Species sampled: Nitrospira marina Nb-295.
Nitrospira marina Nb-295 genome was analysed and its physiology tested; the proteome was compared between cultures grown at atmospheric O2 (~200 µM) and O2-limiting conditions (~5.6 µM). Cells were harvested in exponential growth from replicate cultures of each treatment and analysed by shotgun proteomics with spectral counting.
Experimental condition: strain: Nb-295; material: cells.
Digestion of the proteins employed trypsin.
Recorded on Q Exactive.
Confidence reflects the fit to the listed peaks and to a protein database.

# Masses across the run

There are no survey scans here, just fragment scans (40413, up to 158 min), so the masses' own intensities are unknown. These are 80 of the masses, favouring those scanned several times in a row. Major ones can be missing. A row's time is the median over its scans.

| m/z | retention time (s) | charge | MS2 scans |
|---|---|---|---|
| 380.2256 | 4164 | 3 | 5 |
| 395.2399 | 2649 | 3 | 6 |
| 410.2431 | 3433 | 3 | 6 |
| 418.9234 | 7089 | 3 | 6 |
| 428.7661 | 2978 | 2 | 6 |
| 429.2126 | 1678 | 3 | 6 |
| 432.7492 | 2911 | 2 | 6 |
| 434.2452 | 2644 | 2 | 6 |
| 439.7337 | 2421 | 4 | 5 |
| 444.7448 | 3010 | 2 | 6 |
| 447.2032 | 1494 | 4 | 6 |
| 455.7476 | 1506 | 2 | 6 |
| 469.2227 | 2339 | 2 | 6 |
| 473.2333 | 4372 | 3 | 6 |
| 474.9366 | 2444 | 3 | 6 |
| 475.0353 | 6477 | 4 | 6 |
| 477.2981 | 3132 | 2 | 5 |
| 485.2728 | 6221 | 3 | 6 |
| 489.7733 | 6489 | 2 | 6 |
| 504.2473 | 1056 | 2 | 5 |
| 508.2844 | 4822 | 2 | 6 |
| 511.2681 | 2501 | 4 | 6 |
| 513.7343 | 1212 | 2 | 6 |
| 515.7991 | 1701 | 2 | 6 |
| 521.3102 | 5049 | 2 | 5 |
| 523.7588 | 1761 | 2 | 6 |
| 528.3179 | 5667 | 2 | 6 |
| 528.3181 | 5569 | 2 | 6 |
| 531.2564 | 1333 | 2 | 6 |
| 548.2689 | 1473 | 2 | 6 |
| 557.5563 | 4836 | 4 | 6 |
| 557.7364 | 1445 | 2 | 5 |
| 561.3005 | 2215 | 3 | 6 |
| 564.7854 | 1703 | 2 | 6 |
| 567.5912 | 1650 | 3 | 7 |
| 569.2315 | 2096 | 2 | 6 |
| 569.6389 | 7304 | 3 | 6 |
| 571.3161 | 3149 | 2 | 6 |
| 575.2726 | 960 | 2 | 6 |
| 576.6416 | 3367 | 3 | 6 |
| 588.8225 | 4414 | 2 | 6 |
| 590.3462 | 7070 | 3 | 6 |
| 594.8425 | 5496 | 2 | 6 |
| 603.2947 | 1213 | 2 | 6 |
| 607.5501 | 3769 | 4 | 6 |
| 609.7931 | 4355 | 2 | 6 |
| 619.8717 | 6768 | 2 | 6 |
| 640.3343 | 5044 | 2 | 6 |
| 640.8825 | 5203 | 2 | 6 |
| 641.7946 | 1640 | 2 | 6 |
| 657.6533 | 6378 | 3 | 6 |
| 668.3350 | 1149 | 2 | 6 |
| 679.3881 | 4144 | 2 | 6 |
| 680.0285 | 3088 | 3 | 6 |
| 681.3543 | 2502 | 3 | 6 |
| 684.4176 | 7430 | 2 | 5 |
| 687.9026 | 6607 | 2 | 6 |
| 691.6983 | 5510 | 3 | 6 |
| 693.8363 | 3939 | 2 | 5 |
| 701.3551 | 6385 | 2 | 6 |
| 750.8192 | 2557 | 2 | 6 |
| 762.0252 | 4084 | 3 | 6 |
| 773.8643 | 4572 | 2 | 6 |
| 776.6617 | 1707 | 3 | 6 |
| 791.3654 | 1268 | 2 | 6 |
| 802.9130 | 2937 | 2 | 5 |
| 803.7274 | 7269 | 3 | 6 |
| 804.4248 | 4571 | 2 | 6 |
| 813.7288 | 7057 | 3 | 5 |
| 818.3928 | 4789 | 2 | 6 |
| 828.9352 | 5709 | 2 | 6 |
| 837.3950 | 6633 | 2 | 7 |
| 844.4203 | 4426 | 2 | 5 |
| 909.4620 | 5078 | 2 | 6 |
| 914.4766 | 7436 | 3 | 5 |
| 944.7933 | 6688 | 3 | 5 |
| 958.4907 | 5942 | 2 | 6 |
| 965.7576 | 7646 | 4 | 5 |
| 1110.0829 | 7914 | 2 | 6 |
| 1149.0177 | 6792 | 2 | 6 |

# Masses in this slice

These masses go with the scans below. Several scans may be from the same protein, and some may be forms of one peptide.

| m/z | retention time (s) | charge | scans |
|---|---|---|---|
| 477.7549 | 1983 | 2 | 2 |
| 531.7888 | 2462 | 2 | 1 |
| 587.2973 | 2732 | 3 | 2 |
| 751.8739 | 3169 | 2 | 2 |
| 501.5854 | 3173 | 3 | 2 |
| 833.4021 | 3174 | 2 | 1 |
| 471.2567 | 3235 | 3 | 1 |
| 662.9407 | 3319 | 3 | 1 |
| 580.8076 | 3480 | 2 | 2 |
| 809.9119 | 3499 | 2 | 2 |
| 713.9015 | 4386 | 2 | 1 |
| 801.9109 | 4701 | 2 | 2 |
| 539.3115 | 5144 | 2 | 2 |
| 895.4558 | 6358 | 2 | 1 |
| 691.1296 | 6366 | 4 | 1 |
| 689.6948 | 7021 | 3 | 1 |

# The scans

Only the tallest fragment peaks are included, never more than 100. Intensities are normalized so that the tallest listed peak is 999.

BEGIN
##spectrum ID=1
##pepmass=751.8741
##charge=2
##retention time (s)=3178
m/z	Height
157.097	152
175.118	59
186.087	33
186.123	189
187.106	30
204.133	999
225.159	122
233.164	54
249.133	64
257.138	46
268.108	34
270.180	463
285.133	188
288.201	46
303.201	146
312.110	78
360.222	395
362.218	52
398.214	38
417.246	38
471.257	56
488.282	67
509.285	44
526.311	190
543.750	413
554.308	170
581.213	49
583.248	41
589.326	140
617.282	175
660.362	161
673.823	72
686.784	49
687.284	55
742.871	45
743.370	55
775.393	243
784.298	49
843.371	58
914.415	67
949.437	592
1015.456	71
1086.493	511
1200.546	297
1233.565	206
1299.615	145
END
What each peak is: 204.133 (y2 +GK) | 303.201 (y3 +V) | 360.222 (y4 +G) | 488.282 (y5 +Q) | 589.326 (y6 +T) | 660.362 (y7 +A) | 775.393 (y8 +D) | 843.371 (b7) | 914.415 (b8 +A) | 1015.456 (b9 +T) | 1200.546 (b11 +QG) | 1299.615 (b12 +V) | 186.123 (y2-H2O) | 187.106 (y2-NH3) | 471.257 (y5-NH3) | 742.871 (prec-H2O²⁺) | 743.370 (prec-NH3²⁺) | 157.097 (internal-GV) | 186.087 (internal-QG) | 257.138 (internal-FH-CO) | 285.133 (internal-FH) | 398.214 (internal-LFH)
Candidates:
- GILFHC[+57.0215]DATQGVGK (almost certain, 99%)

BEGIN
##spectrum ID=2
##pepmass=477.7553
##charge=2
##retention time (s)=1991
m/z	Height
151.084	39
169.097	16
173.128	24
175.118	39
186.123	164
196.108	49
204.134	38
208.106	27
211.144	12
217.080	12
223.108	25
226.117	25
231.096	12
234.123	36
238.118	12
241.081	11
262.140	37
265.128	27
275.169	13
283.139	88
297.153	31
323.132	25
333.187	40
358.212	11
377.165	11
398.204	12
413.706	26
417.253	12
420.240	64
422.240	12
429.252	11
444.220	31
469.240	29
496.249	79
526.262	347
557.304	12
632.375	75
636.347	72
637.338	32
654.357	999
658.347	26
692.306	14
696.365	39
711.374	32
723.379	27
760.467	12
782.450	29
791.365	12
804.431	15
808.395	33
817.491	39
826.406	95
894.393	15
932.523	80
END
What each peak is: no ion series assigned
Candidates: no peptide assigned

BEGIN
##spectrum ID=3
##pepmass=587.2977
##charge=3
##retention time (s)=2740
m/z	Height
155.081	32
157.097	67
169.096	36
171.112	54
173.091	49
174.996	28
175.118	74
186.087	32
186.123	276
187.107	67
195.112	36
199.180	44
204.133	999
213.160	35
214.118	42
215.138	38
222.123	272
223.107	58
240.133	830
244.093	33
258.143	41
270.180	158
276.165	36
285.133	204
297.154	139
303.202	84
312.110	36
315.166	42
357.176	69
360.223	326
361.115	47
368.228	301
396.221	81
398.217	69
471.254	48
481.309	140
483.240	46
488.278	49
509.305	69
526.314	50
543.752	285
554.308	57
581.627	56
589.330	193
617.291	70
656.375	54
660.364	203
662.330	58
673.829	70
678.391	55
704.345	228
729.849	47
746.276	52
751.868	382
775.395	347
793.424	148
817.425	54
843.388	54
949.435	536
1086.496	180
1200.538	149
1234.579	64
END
Compared with scan 1, this peptide measures about 257.14 Da heavier. Shared peaks include scan 1's y2, y3, y4, y5, y6, y7 and y8.
What each peak is: 204.133 (y2 +GK) | 303.202 (y3 +V) | 360.223 (y4 +G) | 488.278 (y5 +Q) | 589.330 (y6 +T) | 660.364 (y7 +A) | 775.395 (y8 +D) | 751.868 (y14²⁺) | 258.143 (b2 +EK) | 315.166 (b3 +G) | 186.123 (y2-H2O) | 187.107 (y2-NH3) | 471.254 (y5-NH3) | 240.133 (b2-H2O) | 297.154 (b3-H2O) | 581.627 (prec-NH3³⁺) | 155.081 (internal-AT-H2O) | 157.097 (internal-GV) | 171.112 (internal-GI) | 173.091 (internal-AT) | 186.087 (internal-QG) | 214.118 (internal-GVG) | 285.133 (internal-FH) | 398.217 (internal-LFH)
Candidates:
- EKGILFHC[+57.0215]DATQGVGK (almost certain, 98%)

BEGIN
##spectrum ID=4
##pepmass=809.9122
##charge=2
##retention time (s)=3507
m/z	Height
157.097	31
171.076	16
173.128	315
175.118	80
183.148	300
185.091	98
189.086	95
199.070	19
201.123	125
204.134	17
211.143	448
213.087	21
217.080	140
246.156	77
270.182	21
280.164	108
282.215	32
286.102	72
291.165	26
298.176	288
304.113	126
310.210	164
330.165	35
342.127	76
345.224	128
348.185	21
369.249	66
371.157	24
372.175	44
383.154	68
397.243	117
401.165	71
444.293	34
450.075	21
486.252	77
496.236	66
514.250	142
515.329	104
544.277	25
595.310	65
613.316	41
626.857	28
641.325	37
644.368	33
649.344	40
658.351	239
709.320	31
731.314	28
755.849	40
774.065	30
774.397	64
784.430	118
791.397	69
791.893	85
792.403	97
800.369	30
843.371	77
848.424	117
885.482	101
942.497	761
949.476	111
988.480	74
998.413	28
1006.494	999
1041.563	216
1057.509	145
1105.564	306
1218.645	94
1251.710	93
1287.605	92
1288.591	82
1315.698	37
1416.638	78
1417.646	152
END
What each peak is: no ion series assigned
Candidates: no reliable match

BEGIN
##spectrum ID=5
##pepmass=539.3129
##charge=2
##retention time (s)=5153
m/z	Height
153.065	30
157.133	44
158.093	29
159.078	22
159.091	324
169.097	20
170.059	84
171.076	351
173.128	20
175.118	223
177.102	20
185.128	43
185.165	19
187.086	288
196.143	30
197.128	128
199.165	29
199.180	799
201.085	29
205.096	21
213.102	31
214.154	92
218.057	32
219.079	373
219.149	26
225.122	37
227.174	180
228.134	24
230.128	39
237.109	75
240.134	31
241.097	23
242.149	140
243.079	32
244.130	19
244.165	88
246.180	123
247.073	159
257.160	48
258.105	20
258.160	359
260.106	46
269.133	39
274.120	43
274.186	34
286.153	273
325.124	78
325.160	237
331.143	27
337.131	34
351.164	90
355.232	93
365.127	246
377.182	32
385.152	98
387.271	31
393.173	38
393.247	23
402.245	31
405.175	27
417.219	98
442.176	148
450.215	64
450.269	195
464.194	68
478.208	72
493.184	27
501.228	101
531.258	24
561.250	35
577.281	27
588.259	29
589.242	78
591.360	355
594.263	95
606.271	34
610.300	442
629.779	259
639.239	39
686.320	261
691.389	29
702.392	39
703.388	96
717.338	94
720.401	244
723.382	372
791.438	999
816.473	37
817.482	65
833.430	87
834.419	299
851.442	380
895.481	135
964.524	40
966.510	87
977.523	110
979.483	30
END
What each peak is: 246.180 (y2 +VK) | 393.247 (y3 +F) | 450.269 (y4 +G) | 610.300 (y5 +C[+57.0215]) | 723.382 (y6 +L) | 851.442 (y7 +Q) | 964.524 (y8 +L) | 227.174 (b2 +LL) | 355.232 (b3 +Q) | 834.419 (y7-NH3) | 199.180 (a2) | 331.143 (internal-LC[+57.0215]G) | 365.127 (internal-C[+57.0215]GF) | 464.194 (internal-C[+57.0215]GFV) | 478.208 (internal-LC[+57.0215]GF)
Candidates:
- LLQLC[+57.0215]GFVK (highly likely, 90%)

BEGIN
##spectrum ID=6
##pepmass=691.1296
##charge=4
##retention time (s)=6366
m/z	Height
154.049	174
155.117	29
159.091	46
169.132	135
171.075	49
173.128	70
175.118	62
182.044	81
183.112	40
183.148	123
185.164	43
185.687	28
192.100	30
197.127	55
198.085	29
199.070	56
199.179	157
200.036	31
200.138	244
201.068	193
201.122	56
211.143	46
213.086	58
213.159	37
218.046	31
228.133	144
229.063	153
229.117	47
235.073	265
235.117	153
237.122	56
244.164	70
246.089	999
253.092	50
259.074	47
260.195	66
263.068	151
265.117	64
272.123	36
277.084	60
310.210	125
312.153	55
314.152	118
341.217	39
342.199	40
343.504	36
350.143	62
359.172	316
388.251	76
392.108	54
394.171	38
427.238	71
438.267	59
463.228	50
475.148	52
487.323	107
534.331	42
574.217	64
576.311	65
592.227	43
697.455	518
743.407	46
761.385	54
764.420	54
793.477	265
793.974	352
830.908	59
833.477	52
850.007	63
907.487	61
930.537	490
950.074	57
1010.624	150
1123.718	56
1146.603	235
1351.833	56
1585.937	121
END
What each peak is: no ion series assigned
Candidates: no reliable match

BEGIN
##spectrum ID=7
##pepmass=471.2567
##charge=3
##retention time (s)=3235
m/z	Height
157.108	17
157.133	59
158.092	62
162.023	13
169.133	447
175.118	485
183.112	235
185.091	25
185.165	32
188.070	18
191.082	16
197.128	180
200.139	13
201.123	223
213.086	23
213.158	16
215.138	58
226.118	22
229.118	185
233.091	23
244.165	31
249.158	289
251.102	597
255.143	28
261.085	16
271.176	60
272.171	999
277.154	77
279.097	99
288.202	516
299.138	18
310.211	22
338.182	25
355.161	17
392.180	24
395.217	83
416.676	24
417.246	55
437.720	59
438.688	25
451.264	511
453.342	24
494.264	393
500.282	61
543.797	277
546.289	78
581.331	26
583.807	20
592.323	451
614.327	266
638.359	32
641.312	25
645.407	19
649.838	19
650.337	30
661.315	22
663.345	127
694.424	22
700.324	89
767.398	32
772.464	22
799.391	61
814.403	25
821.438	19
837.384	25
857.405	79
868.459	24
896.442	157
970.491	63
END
What each peak is: no ion series assigned
Candidates: none found

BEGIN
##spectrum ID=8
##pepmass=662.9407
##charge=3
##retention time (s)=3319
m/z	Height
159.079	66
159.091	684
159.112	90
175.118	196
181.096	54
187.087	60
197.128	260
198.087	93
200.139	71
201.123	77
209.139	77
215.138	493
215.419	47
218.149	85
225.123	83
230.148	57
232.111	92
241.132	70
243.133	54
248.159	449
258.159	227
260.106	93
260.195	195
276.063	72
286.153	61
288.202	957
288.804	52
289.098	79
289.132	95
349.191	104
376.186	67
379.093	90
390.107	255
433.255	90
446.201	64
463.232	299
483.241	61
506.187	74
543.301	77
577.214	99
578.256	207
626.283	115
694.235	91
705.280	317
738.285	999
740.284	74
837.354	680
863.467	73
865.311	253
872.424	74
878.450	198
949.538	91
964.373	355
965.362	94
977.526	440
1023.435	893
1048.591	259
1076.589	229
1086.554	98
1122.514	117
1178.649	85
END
What each peak is: 218.149 (y2 +AK) | 349.191 (y3 +M) | 463.232 (y4 +N) | 578.256 (y5 +D) | 738.285 (y6 +C[+57.0215]) | 837.354 (y7 +V) | 1023.435 (y8 +W) | 1122.514 (y9 +V) | 289.132 (b2 +C[+57.0215]K) | 506.187 (b4 +GC[+57.0215]) | 577.214 (b5 +A) | 705.280 (b6 +Q) | 865.311 (b7 +C[+57.0215]) | 964.373 (b8 +V) | 200.139 (y2-H2O) | 201.123 (y2-NH3) | 446.201 (y4-NH3) | 232.111 (internal-C[+57.0215]V-CO) | 258.159 (internal-VW-CO) | 260.106 (internal-C[+57.0215]V) | 276.063 (internal-C[+57.0215]D) | 286.153 (internal-VW) | 289.098 (internal-QC[+57.0215]) | 390.107 (internal-C[+57.0215]DN) | 159.091 (W immonium)
Candidates:
- C[+57.0215]KGC[+57.0215]AQC[+57.0215]VWVC[+57.0215]DNMAK (almost certain, 99%)

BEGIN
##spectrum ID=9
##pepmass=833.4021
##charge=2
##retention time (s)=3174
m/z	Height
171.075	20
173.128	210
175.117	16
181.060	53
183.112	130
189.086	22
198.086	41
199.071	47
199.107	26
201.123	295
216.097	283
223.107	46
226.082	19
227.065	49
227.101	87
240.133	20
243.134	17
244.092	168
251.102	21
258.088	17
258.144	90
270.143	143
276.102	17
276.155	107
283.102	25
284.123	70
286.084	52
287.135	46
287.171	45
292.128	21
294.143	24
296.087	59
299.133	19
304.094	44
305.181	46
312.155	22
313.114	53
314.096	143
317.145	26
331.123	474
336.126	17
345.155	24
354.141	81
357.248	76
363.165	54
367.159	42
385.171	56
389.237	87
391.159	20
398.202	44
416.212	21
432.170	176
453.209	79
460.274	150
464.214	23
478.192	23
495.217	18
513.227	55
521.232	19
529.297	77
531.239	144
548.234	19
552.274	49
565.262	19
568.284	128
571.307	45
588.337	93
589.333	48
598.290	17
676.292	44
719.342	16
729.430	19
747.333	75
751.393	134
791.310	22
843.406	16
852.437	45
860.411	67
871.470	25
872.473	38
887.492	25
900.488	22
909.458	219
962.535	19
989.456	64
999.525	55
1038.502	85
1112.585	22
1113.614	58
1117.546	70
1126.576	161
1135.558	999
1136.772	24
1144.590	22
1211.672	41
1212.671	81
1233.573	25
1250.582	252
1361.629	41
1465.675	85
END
What each peak is: 276.155 (y2 +EK) | 389.237 (y3 +L) | 460.274 (y4 +A) | 588.337 (y5 +Q) | 751.393 (y6 +Y) | 852.437 (y7 +T) | 909.458 (y8 +G) | 1038.502 (y9 +E) | 1135.558 (y10 +P) | 568.284 (y10²⁺) | 1250.582 (y11 +D) | 1465.675 (y13 +SQ) | 201.123 (b2 +VT) | 416.212 (b4 +SQ) | 531.239 (b5 +D) | 258.144 (y2-H2O) | 571.307 (y5-NH3) | 1117.546 (y10-H2O) | 1233.573 (y11-NH3) | 1361.629 (y12-NH3) | 183.112 (b2-H2O) | 270.143 (b3-H2O) | 398.202 (b4-H2O) | 513.227 (b5-H2O) | 173.128 (a2) | 171.075 (internal-TS-H2O) | 189.086 (internal-TS) | 198.086 (internal-SQ-H2O) | 199.107 (internal-PE-CO) | 216.097 (internal-SQ) | 227.101 (internal-PE) | 243.134 (internal-LE) | 244.092 (internal-QD) | 284.123 (internal-PEG) | 292.128 (internal-YQ) | 299.133 (internal-TSQ-H2O) | 313.114 (internal-SQD-H2O) | 317.145 (internal-TSQ) | 331.123 (internal-SQD) | 363.165 (internal-YQA) | 385.171 (internal-PEGT) | 432.170 (internal-TSQD) | 464.214 (internal-TYQA) | 548.234 (internal-PEGTY) | 676.292 (internal-PEGTYQ)
Candidates:
- VTSQDPEGTYQALEK (almost certain, 99%)

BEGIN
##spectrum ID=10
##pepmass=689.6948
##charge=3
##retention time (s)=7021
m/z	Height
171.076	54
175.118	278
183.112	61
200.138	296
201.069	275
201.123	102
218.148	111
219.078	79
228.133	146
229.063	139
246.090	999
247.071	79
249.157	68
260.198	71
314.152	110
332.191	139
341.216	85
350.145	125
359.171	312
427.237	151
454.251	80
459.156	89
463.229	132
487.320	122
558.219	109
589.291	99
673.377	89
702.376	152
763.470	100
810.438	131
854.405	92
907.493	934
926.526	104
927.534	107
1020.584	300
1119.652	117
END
What each peak is: 218.148 (y2 +AK) | 332.191 (y3 +N) | 673.377 (y6 +DLI) | 810.438 (y7 +H) | 907.493 (y8 +P) | 454.251 (y8²⁺) | 1020.584 (y9 +L) | 1119.652 (y10 +V) | 246.090 (b2 +MN) | 359.171 (b3 +L) | 200.138 (y2-H2O) | 201.123 (y2-NH3) | 229.063 (b2-NH3) | 219.078 (internal-DM-CO) | 228.133 (internal-NL) | 247.071 (internal-DM) | 341.216 (internal-NLL) | 350.145 (internal-PHD) | 463.229 (internal-LPHD)
Candidates:
- MNLLDMETVLPHDLINAK (almost certain, 99%)

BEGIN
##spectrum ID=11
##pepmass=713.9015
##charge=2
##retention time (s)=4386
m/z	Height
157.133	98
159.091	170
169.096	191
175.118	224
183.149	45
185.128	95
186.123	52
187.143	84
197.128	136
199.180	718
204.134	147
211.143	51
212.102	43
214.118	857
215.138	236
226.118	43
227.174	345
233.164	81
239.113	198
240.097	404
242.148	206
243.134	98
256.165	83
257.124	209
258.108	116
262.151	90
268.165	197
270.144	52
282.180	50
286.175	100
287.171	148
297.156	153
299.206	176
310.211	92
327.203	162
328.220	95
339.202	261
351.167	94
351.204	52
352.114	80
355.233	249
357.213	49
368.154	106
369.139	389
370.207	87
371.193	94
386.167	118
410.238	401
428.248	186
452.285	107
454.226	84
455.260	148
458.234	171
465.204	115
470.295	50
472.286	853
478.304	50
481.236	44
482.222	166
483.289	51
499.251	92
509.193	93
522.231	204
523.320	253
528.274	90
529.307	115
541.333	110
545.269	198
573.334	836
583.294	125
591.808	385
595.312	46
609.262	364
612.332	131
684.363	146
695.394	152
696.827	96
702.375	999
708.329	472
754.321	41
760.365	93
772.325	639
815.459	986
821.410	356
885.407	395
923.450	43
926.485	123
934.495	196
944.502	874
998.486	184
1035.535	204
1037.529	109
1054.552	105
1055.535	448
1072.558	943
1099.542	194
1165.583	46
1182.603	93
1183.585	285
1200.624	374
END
What each peak is: 175.118 (y1 +R) | 472.286 (y4 +P[+15.9949]IA) | 573.334 (y5 +T) | 702.375 (y6 +E) | 815.459 (y7 +L) | 944.502 (y8 +E) | 1072.558 (y9 +Q) | 1200.624 (y10 +Q) | 227.174 (b2 +LI) | 355.233 (b3 +Q) | 483.289 (b4 +Q) | 612.332 (b5 +E) | 455.260 (y4-NH3) | 684.363 (y6-H2O) | 926.485 (y8-H2O) | 1054.552 (y9-H2O) | 1055.535 (y9-NH3) | 528.274 (y9-NH3²⁺) | 1182.603 (y10-H2O) | 1183.585 (y10-NH3) | 591.808 (y10-H2O²⁺) | 595.312 (b5-NH3) | 199.180 (a2) | 157.133 (internal-IA-CO) | 185.128 (internal-IA) | 215.138 (internal-EL-CO) | 240.097 (internal-QE-H2O) | 242.148 (internal-IQ) | 243.134 (internal-EL) | 257.124 (internal-QQ) | 258.108 (internal-QE) | 368.154 (internal-QQE-H2O) | 370.207 (internal-IQQ) | 371.193 (internal-QEL) | 386.167 (internal-QQE) | 499.251 (internal-IQQE)
Candidates:
- LIQQELETP[+15.9949]IAR (more likely than not, 65%)
- none of these (less likely, 35%)

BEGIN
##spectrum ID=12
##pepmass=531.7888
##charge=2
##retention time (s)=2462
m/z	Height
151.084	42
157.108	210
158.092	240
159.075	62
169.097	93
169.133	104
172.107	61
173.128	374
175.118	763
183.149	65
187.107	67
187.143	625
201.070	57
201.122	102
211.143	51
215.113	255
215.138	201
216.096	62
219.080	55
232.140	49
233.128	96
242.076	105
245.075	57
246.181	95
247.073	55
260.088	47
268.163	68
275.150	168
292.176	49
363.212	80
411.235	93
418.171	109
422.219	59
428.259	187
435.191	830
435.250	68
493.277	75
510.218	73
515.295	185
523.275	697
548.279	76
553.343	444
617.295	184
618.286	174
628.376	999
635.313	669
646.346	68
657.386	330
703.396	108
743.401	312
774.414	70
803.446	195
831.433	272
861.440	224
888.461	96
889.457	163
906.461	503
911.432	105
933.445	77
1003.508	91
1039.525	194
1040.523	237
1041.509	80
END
What each peak is: 175.118 (y1 +R) | 232.140 (y2 +G) | 428.259 (y4 +PV) | 515.295 (y5 +S) | 628.376 (y6 +L) | 743.401 (y7 +D) | 906.461 (y8 +Y) | 435.191 (b3 +RYD) | 548.279 (b4 +L) | 635.313 (b5 +S) | 831.433 (b7 +PV) | 888.461 (b8 +G) | 157.108 (y1-H2O) | 158.092 (y1-NH3) | 215.113 (y2-NH3) | 411.235 (y4-NH3) | 418.171 (b3-NH3) | 617.295 (b5-H2O) | 618.286 (b5-NH3) | 292.176 (a2) | 523.275 (prec-NH3²⁺) | 173.128 (internal-LS-CO) | 201.122 (internal-LS)
Candidates:
- RYDLSPVGR (almost certain, 99%)

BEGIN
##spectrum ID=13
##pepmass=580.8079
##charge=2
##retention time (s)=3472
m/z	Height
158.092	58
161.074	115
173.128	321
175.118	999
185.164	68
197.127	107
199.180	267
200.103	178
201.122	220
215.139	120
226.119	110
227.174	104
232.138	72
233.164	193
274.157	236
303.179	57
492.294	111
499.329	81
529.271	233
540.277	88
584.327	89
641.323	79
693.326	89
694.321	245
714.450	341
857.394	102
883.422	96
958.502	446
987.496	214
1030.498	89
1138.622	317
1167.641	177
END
What each peak is: no ion series assigned
Candidates: unknown

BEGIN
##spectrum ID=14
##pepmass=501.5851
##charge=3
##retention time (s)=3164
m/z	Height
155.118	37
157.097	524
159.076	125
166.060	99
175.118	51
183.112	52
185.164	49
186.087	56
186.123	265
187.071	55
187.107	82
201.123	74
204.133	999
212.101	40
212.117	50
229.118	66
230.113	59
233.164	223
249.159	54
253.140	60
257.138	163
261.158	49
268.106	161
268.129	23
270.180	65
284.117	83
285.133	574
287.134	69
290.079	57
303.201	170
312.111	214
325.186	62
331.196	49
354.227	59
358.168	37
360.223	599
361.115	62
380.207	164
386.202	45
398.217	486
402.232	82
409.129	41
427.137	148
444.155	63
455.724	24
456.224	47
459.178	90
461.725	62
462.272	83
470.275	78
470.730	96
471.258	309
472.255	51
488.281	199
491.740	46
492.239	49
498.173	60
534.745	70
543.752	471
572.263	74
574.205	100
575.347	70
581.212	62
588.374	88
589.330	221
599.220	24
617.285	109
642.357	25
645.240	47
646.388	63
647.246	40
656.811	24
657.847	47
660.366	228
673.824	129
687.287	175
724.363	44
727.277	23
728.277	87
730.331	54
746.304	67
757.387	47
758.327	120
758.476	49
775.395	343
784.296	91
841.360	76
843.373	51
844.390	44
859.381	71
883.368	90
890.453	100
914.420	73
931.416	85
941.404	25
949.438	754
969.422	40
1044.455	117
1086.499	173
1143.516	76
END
The same neutral mass as scan 1, at another charge and at about the same time. The peaks in common include scan 1's b8, y2, y3, y4, y5, y6, y7 and y8.
What each peak is: 204.133 (y2 +GK) | 303.201 (y3 +V) | 360.223 (y4 +G) | 488.281 (y5 +Q) | 589.330 (y6 +T) | 660.366 (y7 +A) | 775.395 (y8 +D) | 843.373 (b7) | 914.420 (b8 +A) | 1143.516 (b10 +TQ) | 572.263 (b10²⁺) | 186.123 (y2-H2O) | 187.107 (y2-NH3) | 471.258 (y5-NH3) | 642.357 (y7-H2O) | 757.387 (y8-H2O) | 287.134 (internal-TQG) | 358.168 (internal-ATQG) | 386.202 (internal-TQGV) | 398.217 (internal-LFH)
Candidates:
- GILFHC[+57.0215]DATQGVGK (almost certain, 99%)

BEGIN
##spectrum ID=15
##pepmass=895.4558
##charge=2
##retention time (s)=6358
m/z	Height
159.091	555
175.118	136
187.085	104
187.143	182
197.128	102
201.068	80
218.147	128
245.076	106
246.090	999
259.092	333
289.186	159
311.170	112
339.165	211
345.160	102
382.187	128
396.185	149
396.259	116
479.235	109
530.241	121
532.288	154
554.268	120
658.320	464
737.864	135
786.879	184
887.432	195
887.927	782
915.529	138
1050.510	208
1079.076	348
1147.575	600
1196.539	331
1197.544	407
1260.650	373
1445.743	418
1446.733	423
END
What each peak is: 218.147 (y2 +AK) | 289.186 (y3 +A) | 532.288 (y5 +GW) | 1147.575 (y10) | 1260.650 (y11 +I) | 1445.743 (y13 +GQ) | 246.090 (b2 +MN) | 345.160 (b3 +V) | 530.241 (b5 +GQ) | 658.320 (b12²⁺) | 786.879 (b14²⁺ +WA) | 159.091 (W immonium)
Candidates:
- MNVGQILETHLGWAAK with a sodium ion in place of a proton (+21.982 Da); the site is not settled (highly likely, 90%)

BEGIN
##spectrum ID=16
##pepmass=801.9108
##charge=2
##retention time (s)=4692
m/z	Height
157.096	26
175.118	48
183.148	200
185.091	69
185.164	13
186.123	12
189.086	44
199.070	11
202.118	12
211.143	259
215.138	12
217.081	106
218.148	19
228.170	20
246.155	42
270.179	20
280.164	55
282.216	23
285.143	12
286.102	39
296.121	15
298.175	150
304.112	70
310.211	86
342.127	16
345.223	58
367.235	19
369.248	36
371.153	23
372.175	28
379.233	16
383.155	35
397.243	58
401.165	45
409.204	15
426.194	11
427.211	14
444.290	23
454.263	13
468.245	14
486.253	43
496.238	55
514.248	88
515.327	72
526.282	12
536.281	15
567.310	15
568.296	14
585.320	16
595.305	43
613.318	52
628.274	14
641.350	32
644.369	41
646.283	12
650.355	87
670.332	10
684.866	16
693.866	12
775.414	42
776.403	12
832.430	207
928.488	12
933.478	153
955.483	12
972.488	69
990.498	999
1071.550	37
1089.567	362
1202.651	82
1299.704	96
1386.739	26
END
What each peak is: no ion series assigned
Candidates: unidentified

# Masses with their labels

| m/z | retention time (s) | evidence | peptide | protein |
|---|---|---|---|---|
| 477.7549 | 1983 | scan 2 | unassigned | - |
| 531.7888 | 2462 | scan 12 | RYDLSPVGR | rpoB |
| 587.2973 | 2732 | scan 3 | EKGILFHC[+57.0215]DATQGVGK | iscS |
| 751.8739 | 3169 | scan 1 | GILFHC[+57.0215]DATQGVGK | iscS |
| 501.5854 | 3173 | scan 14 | GILFHC[+57.0215]DATQGVGK | iscS |
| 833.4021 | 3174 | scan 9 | VTSQDPEGTYQALEK | a variant or close relative of clpB |
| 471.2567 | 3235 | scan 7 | unassigned | - |
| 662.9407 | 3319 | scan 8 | C[+57.0215]KGC[+57.0215]AQC[+57.0215]VWVC[+57.0215]DNMAK | forE |
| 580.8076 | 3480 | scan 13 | unassigned | - |
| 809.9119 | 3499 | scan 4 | unassigned | - |
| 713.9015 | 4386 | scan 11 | LIQQELETP[+15.9949]IAR (uncertain) | clpB, if the peptide is right |
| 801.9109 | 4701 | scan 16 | unassigned | - |
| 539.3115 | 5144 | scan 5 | LLQLC[+57.0215]GFVK | nuoF |
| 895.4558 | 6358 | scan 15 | MNVGQILETHLGWAAK plus a sodium ion in place of a proton (+21.982 Da), site not determined | rpoB |
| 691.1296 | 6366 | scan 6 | unassigned | - |
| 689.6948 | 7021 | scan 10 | MNLLDMETVLPHDLINAK | rpoB |

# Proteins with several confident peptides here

- Scans 1, 3 and 14: 2 peptides of Cysteine desulfurase IscS (iscS, A0ABM8QWA2, Nitrospira defluvii). These scans cover residues 171-186 of its 405 residues.
- Scans 10, 12 and 15: 3 peptides of DNA-directed RNA polymerase subunit beta (rpoB, A0A0K2GAJ6, Nitrospira moscoviensis). These scans cover residues 401-409, 486-503 and 1135-1150 of its 1318 residues.